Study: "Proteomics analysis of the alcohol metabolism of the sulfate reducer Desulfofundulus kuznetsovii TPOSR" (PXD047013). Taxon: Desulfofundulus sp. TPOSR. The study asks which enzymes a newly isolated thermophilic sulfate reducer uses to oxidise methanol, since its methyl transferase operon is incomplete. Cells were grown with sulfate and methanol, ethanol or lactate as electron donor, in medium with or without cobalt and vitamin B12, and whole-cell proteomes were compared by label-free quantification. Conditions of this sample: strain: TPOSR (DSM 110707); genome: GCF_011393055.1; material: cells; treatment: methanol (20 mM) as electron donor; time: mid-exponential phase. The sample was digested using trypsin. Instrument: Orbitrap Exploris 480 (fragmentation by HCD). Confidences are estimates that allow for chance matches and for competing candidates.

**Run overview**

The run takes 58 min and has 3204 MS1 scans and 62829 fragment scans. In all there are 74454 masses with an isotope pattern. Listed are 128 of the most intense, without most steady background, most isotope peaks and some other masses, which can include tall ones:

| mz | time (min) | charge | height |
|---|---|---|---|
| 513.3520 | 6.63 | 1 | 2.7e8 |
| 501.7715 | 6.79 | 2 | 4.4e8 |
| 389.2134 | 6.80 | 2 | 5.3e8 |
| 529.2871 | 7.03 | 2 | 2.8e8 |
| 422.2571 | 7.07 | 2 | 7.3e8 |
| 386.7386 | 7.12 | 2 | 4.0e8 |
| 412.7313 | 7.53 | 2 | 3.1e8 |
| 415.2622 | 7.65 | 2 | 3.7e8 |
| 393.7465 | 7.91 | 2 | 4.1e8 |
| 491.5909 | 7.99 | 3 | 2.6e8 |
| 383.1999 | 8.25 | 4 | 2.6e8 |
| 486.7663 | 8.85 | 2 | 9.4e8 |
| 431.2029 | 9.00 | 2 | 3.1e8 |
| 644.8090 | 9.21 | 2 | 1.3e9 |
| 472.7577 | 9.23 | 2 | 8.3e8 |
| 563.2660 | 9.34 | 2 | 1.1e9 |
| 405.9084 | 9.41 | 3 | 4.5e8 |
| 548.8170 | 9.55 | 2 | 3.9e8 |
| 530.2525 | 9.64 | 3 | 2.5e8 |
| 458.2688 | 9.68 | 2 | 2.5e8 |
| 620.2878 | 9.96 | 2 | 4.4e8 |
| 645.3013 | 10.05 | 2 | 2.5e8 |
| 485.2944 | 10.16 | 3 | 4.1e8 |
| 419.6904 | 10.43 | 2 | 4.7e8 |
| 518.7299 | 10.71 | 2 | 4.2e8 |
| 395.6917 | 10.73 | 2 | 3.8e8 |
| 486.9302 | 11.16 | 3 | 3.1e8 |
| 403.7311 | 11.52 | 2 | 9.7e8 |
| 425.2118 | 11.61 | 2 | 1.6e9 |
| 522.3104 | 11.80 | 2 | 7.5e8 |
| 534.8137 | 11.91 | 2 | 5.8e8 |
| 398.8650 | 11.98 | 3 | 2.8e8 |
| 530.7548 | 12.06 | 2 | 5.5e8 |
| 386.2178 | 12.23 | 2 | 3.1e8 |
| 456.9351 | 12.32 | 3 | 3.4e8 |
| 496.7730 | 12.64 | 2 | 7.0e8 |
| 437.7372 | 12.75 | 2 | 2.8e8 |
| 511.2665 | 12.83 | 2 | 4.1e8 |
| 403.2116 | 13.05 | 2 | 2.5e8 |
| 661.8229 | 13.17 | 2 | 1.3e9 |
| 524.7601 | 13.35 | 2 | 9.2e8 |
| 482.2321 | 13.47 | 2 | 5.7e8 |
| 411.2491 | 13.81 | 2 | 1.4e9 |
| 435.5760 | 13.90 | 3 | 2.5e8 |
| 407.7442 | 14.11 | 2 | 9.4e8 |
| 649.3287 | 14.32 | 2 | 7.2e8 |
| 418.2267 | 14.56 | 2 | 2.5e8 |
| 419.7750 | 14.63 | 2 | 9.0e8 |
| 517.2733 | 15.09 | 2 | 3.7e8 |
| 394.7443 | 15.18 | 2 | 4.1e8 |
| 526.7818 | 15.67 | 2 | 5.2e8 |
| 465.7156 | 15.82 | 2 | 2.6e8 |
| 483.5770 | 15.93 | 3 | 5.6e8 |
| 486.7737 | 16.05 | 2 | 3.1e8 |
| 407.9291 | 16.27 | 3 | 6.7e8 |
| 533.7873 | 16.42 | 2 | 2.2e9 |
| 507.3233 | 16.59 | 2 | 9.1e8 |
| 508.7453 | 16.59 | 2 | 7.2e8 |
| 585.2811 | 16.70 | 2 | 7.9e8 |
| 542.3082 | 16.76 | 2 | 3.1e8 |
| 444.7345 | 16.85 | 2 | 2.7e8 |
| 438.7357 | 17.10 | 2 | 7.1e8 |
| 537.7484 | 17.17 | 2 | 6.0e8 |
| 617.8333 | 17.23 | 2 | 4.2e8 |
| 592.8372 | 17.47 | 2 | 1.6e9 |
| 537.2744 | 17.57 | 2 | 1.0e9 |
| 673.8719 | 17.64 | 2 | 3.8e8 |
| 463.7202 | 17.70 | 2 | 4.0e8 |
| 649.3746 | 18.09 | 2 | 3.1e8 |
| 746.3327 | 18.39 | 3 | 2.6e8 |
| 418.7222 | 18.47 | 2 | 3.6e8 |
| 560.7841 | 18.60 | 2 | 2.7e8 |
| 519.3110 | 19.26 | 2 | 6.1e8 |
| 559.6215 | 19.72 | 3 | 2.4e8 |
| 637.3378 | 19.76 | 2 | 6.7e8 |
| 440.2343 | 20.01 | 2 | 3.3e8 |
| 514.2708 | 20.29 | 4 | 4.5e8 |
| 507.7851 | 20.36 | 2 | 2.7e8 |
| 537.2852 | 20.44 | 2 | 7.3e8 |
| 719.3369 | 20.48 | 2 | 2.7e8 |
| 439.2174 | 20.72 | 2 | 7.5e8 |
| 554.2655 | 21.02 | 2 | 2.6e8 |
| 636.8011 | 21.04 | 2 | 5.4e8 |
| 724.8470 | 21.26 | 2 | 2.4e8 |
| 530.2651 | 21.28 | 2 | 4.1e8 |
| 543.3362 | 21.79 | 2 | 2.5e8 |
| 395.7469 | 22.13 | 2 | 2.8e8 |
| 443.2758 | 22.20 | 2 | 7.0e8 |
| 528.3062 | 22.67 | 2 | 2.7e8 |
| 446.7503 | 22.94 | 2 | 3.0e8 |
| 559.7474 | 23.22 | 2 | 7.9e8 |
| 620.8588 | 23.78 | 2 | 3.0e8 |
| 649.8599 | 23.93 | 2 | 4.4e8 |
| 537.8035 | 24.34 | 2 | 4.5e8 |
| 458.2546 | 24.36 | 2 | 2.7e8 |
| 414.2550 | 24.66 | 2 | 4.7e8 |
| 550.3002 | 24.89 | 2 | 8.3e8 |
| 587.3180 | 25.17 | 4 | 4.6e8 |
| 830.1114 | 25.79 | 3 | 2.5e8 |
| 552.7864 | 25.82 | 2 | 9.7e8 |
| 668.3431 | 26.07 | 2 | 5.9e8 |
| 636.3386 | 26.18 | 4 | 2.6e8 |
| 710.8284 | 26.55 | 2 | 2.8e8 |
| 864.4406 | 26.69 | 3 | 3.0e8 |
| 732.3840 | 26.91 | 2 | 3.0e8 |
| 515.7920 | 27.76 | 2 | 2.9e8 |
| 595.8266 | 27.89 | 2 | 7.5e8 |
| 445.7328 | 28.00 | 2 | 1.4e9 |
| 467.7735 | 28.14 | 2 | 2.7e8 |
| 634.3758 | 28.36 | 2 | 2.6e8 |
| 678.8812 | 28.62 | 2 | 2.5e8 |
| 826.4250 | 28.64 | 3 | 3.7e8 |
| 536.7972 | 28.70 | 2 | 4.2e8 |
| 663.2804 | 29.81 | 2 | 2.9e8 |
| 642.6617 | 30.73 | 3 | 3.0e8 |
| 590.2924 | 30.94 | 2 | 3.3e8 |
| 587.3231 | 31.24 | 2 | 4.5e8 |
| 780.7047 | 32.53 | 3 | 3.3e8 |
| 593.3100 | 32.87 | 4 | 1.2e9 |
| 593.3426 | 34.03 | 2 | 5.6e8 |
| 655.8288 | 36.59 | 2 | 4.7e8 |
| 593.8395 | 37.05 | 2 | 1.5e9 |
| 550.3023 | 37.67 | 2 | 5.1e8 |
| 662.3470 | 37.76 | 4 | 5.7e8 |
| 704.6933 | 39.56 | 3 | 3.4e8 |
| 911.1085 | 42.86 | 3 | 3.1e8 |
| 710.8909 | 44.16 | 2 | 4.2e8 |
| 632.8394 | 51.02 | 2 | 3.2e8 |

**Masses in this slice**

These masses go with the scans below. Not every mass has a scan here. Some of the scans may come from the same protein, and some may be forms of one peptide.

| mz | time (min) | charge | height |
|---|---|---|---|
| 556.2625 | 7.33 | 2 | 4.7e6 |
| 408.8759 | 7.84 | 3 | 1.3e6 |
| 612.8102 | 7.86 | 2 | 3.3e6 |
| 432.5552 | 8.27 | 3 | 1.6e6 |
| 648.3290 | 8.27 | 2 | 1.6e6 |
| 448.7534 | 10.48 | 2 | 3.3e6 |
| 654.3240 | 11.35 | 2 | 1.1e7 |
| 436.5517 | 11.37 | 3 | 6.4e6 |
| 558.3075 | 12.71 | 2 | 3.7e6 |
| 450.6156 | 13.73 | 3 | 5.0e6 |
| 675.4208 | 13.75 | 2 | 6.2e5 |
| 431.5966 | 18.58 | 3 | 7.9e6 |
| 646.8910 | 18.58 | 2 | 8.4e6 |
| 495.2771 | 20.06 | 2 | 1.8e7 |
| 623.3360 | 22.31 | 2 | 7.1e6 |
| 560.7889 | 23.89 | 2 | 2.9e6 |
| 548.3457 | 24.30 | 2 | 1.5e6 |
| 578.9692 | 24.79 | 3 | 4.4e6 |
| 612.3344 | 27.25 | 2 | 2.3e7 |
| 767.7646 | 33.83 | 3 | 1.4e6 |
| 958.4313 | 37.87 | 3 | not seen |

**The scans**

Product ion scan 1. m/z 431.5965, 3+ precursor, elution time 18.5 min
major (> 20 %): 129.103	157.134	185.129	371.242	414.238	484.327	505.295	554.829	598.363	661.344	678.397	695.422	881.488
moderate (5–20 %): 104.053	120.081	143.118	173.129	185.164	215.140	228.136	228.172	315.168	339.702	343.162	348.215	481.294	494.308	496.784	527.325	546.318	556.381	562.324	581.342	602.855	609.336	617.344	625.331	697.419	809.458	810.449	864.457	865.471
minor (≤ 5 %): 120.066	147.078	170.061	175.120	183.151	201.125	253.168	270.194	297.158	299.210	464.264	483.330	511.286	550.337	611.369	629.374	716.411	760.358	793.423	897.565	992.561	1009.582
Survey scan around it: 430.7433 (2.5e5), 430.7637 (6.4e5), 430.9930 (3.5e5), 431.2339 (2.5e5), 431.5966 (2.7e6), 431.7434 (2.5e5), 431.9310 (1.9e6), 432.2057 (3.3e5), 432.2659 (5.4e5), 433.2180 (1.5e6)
Candidates:
  ALVKADPNLRPV	0.99
Protein: Small ribosomal subunit protein uS9 (rpsI, A0A1M6GB14, Desulfofundulus thermosubterraneus)
Labelled peaks: 157.13 a2; 185.13 b2; 215.14 y2; 228.14 internal NL; 228.17 internal VK; 270.19 internal LR; 299.21 internal VKA; 315.17 internal KAD; 339.70 y6-NH3++; 348.22 y6++; 371.24 y3; 414.24 internal VKAD; 481.29 internal PNLR; 483.33 b5; 484.33 y4; 496.78 y9-NH3++; 505.30 y9++; 546.32 y10-NH3++; 554.83 y10++; 581.34 y5-NH3; 598.36 b6; 602.86 y11-NH3++; 611.37 y11++; 678.40 y6-NH3; 793.42 y7-NH3; 809.46 b8; 810.45 y7; 864.46 y8-NH3; 881.49 y8; 992.56 y9-NH3; 1009.58 y9

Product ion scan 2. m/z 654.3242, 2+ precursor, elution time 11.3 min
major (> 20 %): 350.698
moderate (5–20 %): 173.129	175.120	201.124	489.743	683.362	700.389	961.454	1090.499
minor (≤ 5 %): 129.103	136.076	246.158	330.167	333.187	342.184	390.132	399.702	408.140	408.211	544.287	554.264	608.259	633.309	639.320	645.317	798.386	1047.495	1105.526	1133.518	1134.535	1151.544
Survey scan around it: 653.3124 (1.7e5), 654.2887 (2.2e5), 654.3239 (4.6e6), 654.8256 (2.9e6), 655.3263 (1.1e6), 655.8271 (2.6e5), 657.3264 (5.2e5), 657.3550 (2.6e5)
Candidates:
  SIEYDPNRSAR	0.99
Protein: Large ribosomal subunit protein uL2 (rplB, A0A1M6G831, Desulfofundulus thermosubterraneus)
Labelled peaks: 136.08 Y immonium; 173.13 a2; 175.12 y1; 201.12 b2; 246.16 y2; 330.17 b3; 333.19 y3; 342.18 y6-NH3++; 350.70 y6++; 390.13 internal EYD-H2O; 399.70 y7-NH3++; 408.14 internal EYD; 408.21 y7++; 489.74 y8++; 554.26 y9++; 608.26 b5; 645.32 precursor-H2O++; 683.36 y6-NH3; 700.39 y6; 798.39 y7-NH3; 961.45 y8-NH3; 1090.50 y9-NH3; 1105.53 a10; 1133.52 b10

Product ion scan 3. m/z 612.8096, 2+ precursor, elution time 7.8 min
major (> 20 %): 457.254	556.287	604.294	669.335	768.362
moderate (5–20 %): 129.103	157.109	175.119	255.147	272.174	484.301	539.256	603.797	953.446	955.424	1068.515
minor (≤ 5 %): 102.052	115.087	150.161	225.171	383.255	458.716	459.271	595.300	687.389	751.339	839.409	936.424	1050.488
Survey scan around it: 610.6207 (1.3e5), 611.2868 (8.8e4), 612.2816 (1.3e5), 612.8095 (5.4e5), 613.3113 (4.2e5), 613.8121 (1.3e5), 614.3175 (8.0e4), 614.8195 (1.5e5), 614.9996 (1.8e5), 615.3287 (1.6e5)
Candidates:
  RLGGGDPDANPR	0.99
Protein: Probable transcriptional regulatory protein SAMN02745219_01919 (SAMN02745219_01919, A0A1M6H737, Desulfofundulus thermosubterraneus)
Labelled peaks: 157.11 y1-H2O; 175.12 y1; 255.15 y2-NH3; 272.17 y2; 457.25 y4; 539.26 b6-NH3; 556.29 b6; 603.80 precursor-H2O++; 604.29 precursor-NH3++; 669.34 y6; 751.34 b8-NH3; 768.36 b8; 839.41 b9; 936.42 b10-NH3; 953.45 b10; 955.42 y10; 1050.49 b11; 1068.52 y11

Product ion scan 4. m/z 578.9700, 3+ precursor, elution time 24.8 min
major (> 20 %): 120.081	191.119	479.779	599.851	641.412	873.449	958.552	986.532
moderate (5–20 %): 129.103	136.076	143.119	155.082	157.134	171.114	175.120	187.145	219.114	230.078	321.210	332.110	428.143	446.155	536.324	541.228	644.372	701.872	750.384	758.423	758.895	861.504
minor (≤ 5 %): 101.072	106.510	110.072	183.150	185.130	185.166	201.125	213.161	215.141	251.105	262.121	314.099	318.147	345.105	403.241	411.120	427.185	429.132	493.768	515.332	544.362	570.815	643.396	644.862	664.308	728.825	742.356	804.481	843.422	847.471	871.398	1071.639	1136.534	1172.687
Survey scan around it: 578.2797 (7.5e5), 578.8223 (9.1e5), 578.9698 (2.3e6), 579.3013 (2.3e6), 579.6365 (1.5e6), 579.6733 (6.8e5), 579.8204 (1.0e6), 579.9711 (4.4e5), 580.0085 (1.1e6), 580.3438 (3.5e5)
Candidates:
  AFNDDTLPGYPQKLR	0.99
Protein: Uncharacterized protein (SAMN02745219_02174, A0A1M6I145, Desulfofundulus thermosubterraneus)
Labelled peaks: 101.07 Q immonium; 120.08 F immonium; 136.08 Y immonium; 155.08 internal PG; 175.12 y1; 187.15 internal TL-CO; 191.12 a2; 215.14 internal TL; 219.11 b2; 230.08 internal ND; 262.12 internal FN; 314.10 internal DDT-H2O; 318.15 internal PGY; 321.21 y5++; 332.11 internal DDT; 345.11 internal NDD; 446.16 internal NDDT; 479.78 y8++; 536.32 y9++; 544.36 y4; 641.41 y5; 701.87 y12++; 750.38 y13-NH3++; 758.90 y13++; 804.48 y6; 861.50 y7; 958.55 y8; 1071.64 y9; 1172.69 y10

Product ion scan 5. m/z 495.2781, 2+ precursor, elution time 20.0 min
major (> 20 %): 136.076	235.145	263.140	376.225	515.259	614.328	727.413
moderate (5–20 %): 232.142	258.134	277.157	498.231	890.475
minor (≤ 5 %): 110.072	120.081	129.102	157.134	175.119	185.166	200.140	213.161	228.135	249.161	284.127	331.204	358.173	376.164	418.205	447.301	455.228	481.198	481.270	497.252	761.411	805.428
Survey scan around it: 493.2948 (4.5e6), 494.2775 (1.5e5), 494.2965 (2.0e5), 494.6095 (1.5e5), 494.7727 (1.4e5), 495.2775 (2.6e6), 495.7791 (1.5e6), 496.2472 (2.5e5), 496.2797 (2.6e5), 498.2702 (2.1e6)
Candidates:
  VYLVPGEGR	0.99
Protein: Small ribosomal subunit protein uS9 (rpsI, A0A1M6GB14, Desulfofundulus thermosubterraneus)
Labelled peaks: 136.08 Y immonium; 175.12 y1; 185.17 internal LV-CO; 213.16 internal LV; 232.14 y2; 235.15 a2; 249.16 internal YL-CO; 258.13 y5++; 263.14 b2; 277.16 internal YL; 284.13 internal PGE; 376.23 b3; 418.21 y4; 497.25 y5-H2O; 498.23 y5-NH3; 515.26 y5; 614.33 y6; 727.41 y7; 890.48 y8

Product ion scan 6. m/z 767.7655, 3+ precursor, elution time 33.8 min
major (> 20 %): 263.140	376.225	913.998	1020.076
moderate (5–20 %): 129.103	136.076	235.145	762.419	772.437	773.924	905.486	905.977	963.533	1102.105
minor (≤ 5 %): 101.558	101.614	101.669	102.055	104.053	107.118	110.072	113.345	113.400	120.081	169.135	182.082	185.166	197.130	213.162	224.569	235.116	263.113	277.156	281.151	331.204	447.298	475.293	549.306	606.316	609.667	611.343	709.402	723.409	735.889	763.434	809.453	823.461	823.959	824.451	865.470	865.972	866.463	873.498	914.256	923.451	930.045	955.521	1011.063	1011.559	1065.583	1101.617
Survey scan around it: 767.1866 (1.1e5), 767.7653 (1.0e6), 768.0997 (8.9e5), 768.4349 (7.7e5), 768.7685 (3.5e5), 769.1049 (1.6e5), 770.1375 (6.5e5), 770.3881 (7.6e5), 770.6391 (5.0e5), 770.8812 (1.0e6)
Compared with scan 5, the neutral mass is about 1311.73 Da heavier. Shared peaks include scan 5's b2 and b3. Shifted by that mass, divided by the ion's charge: that scan's y5++ to 914.00 (y16++ here).
Candidates:
  VYLVPGEGRIIINDRPVEVY	0.99
Protein: Small ribosomal subunit protein uS9 (rpsI, A0A1M6GB14, Desulfofundulus thermosubterraneus)
Labelled peaks: 102.06 E immonium; 136.08 Y immonium; 169.14 internal VP-CO; 182.08 y1; 185.17 internal LV-CO; 197.13 internal VP; 213.16 internal LV; 235.15 a2; 263.14 b2; 277.16 internal YL; 281.15 y2; 376.23 b3; 447.30 a4; 475.29 b4; 606.32 y5; 762.42 y6; 763.43 y13-H2O++; 772.44 y13++; 865.47 y15++; 865.97 y15++ isotope; 905.49 y16-NH3++; 914.00 y16++; 963.53 y17++; 1011.06 b18++; 1011.56 y18-NH3++; 1020.08 y18++

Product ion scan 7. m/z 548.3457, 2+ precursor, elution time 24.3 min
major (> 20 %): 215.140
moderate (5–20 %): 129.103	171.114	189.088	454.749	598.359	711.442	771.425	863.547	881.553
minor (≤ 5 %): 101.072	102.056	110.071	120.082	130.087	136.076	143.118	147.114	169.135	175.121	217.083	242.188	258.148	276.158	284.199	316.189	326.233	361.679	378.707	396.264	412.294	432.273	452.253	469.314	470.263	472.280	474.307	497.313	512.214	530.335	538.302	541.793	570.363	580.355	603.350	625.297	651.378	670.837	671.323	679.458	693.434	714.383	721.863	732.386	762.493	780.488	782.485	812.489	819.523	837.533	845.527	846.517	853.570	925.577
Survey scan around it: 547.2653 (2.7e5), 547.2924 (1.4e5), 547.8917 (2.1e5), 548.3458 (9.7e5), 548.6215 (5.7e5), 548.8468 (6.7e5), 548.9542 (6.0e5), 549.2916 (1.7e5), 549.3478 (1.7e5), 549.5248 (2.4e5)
Candidates:
  VALKGPITTPV	0.98
Protein: Isocitrate dehydrogenase (NAD+) (SAMN02745219_02406, A0A1M6ISS6, Desulfofundulus thermosubterraneus)
Labelled peaks: 143.12 a2; 171.11 b2; 215.14 y2; 242.19 internal LK; 284.20 b3; 316.19 y3; 396.26 internal LKGP; 412.29 b4; 432.27 b9-H2O++; 469.31 b5; 679.46 b7; 762.49 b8-H2O; 812.49 y8; 863.55 b9-H2O; 881.55 b9; 925.58 y9

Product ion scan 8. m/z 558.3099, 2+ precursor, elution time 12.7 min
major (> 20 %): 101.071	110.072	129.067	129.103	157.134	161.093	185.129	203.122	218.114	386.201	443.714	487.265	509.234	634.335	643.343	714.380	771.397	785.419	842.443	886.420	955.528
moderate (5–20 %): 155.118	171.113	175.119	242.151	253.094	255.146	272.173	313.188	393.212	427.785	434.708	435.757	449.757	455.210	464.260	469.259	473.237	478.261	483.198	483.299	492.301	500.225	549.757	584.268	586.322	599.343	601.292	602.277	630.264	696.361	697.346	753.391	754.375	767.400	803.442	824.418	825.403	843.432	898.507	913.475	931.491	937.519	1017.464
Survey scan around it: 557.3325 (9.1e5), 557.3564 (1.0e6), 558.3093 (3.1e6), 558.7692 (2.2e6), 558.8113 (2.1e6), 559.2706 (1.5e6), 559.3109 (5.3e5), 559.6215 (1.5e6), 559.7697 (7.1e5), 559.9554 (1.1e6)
Candidates:
  AIQKGTGELGAA	0.99
Protein: Probable transcriptional regulatory protein SAMN02745219_01919 (SAMN02745219_01919, A0A1M6H737, Desulfofundulus thermosubterraneus)
Labelled peaks: 101.07 Q immonium; 157.13 a2; 161.09 y2; 185.13 b2; 218.11 y3; 242.15 internal LGA; 313.19 b3; 393.21 b8++; 449.76 b9++; 469.26 b10-H2O++; 478.26 b10++; 767.40 b8-H2O; 785.42 b8; 898.51 b9; 913.48 y10-H2O; 931.49 y10; 937.52 b10-H2O; 955.53 b10

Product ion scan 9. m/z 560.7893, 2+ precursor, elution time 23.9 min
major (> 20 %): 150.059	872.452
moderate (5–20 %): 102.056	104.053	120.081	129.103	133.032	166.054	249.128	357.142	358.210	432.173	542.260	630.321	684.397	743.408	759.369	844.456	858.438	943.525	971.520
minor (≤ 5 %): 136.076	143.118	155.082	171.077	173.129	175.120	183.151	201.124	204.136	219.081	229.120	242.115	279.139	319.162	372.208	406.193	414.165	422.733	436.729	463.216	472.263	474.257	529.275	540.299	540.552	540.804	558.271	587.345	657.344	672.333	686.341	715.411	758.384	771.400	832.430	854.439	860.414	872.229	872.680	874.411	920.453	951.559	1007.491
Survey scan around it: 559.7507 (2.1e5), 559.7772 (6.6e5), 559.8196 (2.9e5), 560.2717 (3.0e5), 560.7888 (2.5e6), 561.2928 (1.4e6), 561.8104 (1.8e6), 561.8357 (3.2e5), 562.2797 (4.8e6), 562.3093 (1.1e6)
Candidates:
  LSGRDTLEVM	0.99
Protein: Uncharacterized protein (SAMN02745219_02174, A0A1M6I145, Desulfofundulus thermosubterraneus)
Labelled peaks: 102.06 E immonium; 104.05 M immonium; 150.06 y1; 173.13 a2; 201.12 b2; 229.12 internal EV; 249.13 y2; 372.21 b7++; 436.73 b8++; 529.28 b5; 630.32 b6; 715.41 a7; 743.41 b7; 844.46 a8; 854.44 b8-H2O; 872.45 b8; 920.45 y8; 943.53 a9; 971.52 b9; 1007.49 y9

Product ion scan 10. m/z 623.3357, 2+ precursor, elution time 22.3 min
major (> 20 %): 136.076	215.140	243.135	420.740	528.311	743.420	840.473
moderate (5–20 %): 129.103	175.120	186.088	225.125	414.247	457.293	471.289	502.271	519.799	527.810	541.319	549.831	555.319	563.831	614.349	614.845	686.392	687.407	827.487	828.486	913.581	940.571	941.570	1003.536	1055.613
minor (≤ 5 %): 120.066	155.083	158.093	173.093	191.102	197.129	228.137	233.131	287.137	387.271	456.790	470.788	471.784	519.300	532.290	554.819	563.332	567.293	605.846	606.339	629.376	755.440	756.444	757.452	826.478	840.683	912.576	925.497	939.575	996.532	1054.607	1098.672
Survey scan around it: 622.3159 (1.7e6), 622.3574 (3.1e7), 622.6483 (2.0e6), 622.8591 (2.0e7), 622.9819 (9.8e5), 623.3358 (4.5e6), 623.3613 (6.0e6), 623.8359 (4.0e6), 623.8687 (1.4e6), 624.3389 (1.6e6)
Candidates:
  ELYPGGGGQLVR	0.99
Protein: Large ribosomal subunit protein uL2 (rplB, A0A1M6G831, Desulfofundulus thermosubterraneus)
Labelled peaks: 136.08 Y immonium; 155.08 internal PG; 158.09 y1-NH3; 175.12 y1; 186.09 internal GQ; 215.14 a2; 225.13 b2-H2O; 243.14 b2; 387.27 y3; 420.74 y9++; 502.27 y10++; 629.38 y6; 686.39 y7; 743.42 y8; 840.47 y9; 1003.54 y10

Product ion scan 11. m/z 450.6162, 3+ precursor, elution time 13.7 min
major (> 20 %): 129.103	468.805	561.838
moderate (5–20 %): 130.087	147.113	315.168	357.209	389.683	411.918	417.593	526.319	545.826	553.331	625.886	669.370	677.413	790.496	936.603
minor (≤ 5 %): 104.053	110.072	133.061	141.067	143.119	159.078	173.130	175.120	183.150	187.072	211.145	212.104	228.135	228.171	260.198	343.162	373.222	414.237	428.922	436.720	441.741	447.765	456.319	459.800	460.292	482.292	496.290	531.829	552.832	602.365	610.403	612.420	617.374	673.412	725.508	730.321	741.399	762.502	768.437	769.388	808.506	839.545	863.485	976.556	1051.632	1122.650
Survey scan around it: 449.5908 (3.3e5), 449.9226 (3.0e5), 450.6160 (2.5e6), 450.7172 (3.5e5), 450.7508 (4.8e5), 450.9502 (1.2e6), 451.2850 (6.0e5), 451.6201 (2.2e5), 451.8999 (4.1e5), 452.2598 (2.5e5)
Candidates:
  VKADPNLRPVLK	0.99
Protein: Small ribosomal subunit protein uS9 (rpsI, A0A1M6GB14, Desulfofundulus thermosubterraneus)
Labelled peaks: 129.10 y1-H2O; 130.09 y1-NH3; 147.11 y1; 159.08 internal AD-CO; 187.07 internal AD; 211.15 b2-NH3; 212.10 internal PN; 228.14 internal NL; 228.17 b2; 260.20 y2; 315.17 internal KAD; 414.24 b4; 417.59 y11+++; 447.77 b8++; 456.32 y4; 460.29 y8-NH3++; 468.81 y8++; 496.29 b9++; 526.32 y9++; 545.83 b10++; 552.83 y10-H2O++; 553.33 y10-NH3++; 561.84 y10++; 602.37 b11++; 612.42 y5; 617.37 y11-NH3++; 625.89 y11++; 677.41 internal PNLRPV; 725.51 y6; 839.55 y7; 936.60 y8; 1051.63 y9

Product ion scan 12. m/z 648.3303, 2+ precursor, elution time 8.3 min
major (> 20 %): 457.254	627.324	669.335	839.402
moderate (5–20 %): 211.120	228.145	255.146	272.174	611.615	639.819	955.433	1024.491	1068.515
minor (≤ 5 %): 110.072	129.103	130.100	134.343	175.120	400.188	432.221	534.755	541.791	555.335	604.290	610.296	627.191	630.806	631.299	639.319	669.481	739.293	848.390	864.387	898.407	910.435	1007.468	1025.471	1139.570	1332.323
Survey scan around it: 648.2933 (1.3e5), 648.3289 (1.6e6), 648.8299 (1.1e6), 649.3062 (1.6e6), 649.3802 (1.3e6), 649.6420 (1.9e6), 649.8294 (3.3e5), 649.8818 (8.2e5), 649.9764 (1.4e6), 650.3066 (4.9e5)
Relative to scan 3, this peptide measures about 71.04 Da heavier. The peaks in common include that scan's y1, y2, y4, y6, y10 and y11. Moved by the same mass: scan 3's b6 to 627.32 (b7 here), b8 to 839.40 (b9 here), b9 to 910.44 (b10 here), b10 to 1024.49 (b11 here).
Candidates:
  ARLGGGDPDANPR	0.99
Protein: Probable transcriptional regulatory protein SAMN02745219_01919 (SAMN02745219_01919, A0A1M6H737, Desulfofundulus thermosubterraneus)
Labelled peaks: 175.12 y1; 211.12 b2-NH3; 228.15 b2; 255.15 y2-NH3; 272.17 y2; 457.25 y4; 534.76 y11++; 604.29 y12-NH3++; 610.30 b7-NH3; 627.32 b7; 639.32 precursor-H2O++; 639.82 precursor-NH3++; 669.34 y6; 839.40 b9; 898.41 y9; 910.44 b10; 955.43 y10; 1007.47 b11-NH3; 1024.49 b11; 1068.52 y11

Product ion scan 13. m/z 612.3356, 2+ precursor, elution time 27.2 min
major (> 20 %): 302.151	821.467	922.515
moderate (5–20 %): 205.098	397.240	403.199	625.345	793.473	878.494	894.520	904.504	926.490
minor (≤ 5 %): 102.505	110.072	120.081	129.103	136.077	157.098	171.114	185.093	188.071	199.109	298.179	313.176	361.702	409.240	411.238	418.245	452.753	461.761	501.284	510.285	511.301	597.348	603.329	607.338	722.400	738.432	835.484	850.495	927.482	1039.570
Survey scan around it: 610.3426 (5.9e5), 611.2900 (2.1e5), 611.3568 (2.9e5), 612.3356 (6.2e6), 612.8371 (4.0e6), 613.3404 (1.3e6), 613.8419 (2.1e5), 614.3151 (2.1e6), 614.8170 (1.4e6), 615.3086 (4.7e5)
Candidates:
  SPIGRNPVTPW	0.99
Protein: Large ribosomal subunit protein uL2 (rplB, A0A1M6G831, Desulfofundulus thermosubterraneus)
Labelled peaks: 157.10 a2; 171.11 internal IG; 185.09 b2; 199.11 internal TP; 205.10 y1; 298.18 b3; 302.15 y2; 313.18 b6++; 361.70 b7++; 403.20 y3; 411.24 b8++; 452.75 b9-H2O++; 461.76 b9++; 501.28 b10-H2O++; 510.29 b10++; 511.30 b5; 597.35 a6; 603.33 precursor-H2O++; 607.34 b6-H2O; 625.35 b6; 722.40 b7; 793.47 a8; 821.47 b8; 894.52 a9; 904.50 b9-H2O; 922.52 b9; 926.49 y8; 1039.57 y9

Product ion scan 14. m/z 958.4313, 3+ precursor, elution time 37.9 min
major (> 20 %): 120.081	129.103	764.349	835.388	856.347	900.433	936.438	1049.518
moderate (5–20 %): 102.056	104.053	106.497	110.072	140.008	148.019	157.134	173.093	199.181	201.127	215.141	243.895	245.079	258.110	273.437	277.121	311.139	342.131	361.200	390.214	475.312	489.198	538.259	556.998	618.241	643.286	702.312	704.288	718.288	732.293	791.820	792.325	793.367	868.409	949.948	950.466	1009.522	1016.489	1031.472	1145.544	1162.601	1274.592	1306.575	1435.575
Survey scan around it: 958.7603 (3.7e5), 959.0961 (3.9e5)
Candidates:
  EAGAEDMKTEEDEFEIITAPEDFEK	0.90
Protein: Probable transcriptional regulatory protein SAMN02745219_01919 (SAMN02745219_01919, A0A1M6H737, Desulfofundulus thermosubterraneus)
Labelled peaks: 102.06 a1; 104.05 M immonium; 120.08 F immonium; 129.10 y1-H2O; 173.09 a2; 215.14 internal IT; 245.08 internal ED; 258.11 b3; 277.12 internal EF; 311.14 b4-H2O; 342.13 internal PED; 489.20 internal PEDF; 538.26 y4; 618.24 internal PEDFE; 718.29 b13++; 764.35 y6; 791.82 b14++; 792.33 b14++ isotope; 835.39 y7; 856.35 b15++; 936.44 y8; 1049.52 y9; 1162.60 y10; 1435.58 b13

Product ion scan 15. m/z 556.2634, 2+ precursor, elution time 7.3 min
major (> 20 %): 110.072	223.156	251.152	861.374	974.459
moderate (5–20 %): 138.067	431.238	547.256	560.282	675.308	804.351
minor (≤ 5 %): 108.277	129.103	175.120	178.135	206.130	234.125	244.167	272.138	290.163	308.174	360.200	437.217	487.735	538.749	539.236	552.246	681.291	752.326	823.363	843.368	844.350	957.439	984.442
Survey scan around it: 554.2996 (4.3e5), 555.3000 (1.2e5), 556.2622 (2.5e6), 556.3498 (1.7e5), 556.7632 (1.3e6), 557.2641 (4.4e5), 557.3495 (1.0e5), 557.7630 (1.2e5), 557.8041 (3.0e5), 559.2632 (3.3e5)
Candidates:
  HLGEDEAANR	0.99
Protein: Isocitrate dehydrogenase (NAD+) (SAMN02745219_02406, A0A1M6ISS6, Desulfofundulus thermosubterraneus)
Labelled peaks: 110.07 H immonium; 175.12 y1; 223.16 a2; 251.15 b2; 272.14 y2-NH3; 290.16 b3-H2O; 308.17 b3; 360.20 y3; 431.24 y4; 437.22 b4; 487.74 y9++; 547.26 precursor-H2O++; 552.25 b5; 560.28 y5; 675.31 y6; 681.29 b6; 752.33 b7; 804.35 y7; 823.36 b8; 843.37 y8-H2O; 844.35 y8-NH3; 861.37 y8; 957.44 y9-NH3; 974.46 y9

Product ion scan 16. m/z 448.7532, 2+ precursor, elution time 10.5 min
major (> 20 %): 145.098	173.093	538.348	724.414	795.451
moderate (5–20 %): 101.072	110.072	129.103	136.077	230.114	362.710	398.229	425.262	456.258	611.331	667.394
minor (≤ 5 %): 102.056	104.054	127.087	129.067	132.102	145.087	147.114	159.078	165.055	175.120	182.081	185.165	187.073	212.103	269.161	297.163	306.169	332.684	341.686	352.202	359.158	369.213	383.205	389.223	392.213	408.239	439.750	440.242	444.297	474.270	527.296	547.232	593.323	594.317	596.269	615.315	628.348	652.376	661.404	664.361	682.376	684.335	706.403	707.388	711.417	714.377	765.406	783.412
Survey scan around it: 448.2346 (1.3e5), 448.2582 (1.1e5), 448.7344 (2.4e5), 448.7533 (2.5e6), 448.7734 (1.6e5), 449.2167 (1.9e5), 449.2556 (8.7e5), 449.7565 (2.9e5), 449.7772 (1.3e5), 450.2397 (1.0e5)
Candidates:
  TAGEIRHL	0.99
Protein: Probable transcriptional regulatory protein SAMN02745219_01919 (SAMN02745219_01919, A0A1M6H737, Desulfofundulus thermosubterraneus)
Labelled peaks: 101.07 internal AG-CO; 102.06 E immonium; 110.07 H immonium; 129.07 internal AG; 132.10 y1; 145.10 a2; 159.08 internal GE-CO; 173.09 b2; 187.07 internal GE; 212.10 b3-H2O; 230.11 b3; 269.16 y2; 359.16 b4; 362.71 y6++; 383.21 b7++; 389.22 y7-H2O++; 398.23 y7++; 408.24 y3-NH3; 425.26 y3; 439.75 precursor-H2O++; 440.24 precursor-NH3++; 456.26 internal GEIR; 538.35 y4; 628.35 b6; 667.39 y5; 706.40 y6-H2O; 707.39 y6-NH3; 724.41 y6; 765.41 b7; 795.45 y7

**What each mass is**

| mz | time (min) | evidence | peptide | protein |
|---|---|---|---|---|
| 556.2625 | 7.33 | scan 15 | HLGEDEAANR | Isocitrate dehydrogenase (NAD+) (A0A1M6ISS6) |
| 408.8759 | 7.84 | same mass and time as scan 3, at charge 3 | RLGGGDPDANPR | Probable transcriptional regulatory protein SAMN02745219_01919 (A0A1M6H737) |
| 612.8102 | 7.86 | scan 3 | RLGGGDPDANPR | Probable transcriptional regulatory protein SAMN02745219_01919 (A0A1M6H737) |
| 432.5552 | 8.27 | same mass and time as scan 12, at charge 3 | ARLGGGDPDANPR | Probable transcriptional regulatory protein SAMN02745219_01919 (A0A1M6H737) |
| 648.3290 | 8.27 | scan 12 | ARLGGGDPDANPR | Probable transcriptional regulatory protein SAMN02745219_01919 (A0A1M6H737) |
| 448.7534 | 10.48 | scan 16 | TAGEIRHL | Probable transcriptional regulatory protein SAMN02745219_01919 (A0A1M6H737) |
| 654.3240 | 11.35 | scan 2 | SIEYDPNRSAR | rplB |
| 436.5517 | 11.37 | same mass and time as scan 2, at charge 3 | SIEYDPNRSAR | rplB |
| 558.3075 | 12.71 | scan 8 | AIQKGTGELGAA | Probable transcriptional regulatory protein SAMN02745219_01919 (A0A1M6H737) |
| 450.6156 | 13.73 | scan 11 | VKADPNLRPVLK | rpsI |
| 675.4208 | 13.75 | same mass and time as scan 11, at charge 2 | VKADPNLRPVLK | rpsI |
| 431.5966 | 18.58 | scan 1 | ALVKADPNLRPV | rpsI |
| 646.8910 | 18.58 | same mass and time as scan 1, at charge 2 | ALVKADPNLRPV | rpsI |
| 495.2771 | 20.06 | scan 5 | VYLVPGEGR | rpsI |
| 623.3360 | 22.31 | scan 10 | ELYPGGGGQLVR | rplB |
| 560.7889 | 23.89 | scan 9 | LSGRDTLEVM | Uncharacterized protein (A0A1M6I145) |
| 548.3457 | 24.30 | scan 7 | VALKGPITTPV | Isocitrate dehydrogenase (NAD+) (A0A1M6ISS6) |
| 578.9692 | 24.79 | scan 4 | AFNDDTLPGYPQKLR | Uncharacterized protein (A0A1M6I145) |
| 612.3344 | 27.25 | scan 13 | SPIGRNPVTPW | rplB |
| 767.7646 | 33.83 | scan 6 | VYLVPGEGRIIINDRPVEVY | rpsI |
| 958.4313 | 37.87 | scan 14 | EAGAEDMKTEEDEFEIITAPEDFEK | Probable transcriptional regulatory protein SAMN02745219_01919 (A0A1M6H737) |

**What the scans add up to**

- Scans 1, 5, 6 and 11: 4 peptides of Small ribosomal subunit protein uS9 (rpsI, A0A1M6GB14, Desulfofundulus thermosubterraneus). These scans cover residues 19-38 and 86-99 of its 130 residues.
- Scans 2, 10 and 13: 3 peptides of Large ribosomal subunit protein uL2 (rplB, A0A1M6G831, Desulfofundulus thermosubterraneus). These scans cover residues 80-90, 145-156 and 239-249 of its 274 residues.
- Scans 3, 8, 12, 14 and 16: 5 peptides of Probable transcriptional regulatory protein SAMN02745219_01919 (SAMN02745219_01919, A0A1M6H737, Desulfofundulus thermosubterraneus). These scans cover residues 36-48, 69-80, 109-116 and 158-182 of its 242 residues.
- Scans 4 and 9: 2 peptides of Uncharacterized protein (SAMN02745219_02174, A0A1M6I145, Desulfofundulus thermosubterraneus). These scans cover residues 53-62 and 218-232 of its 644 residues.
- Scans 7 and 15: 2 peptides of Isocitrate dehydrogenase (NAD+) (SAMN02745219_02406, A0A1M6ISS6, Desulfofundulus thermosubterraneus). These scans cover residues 64-74 and 287-296 of its 334 residues.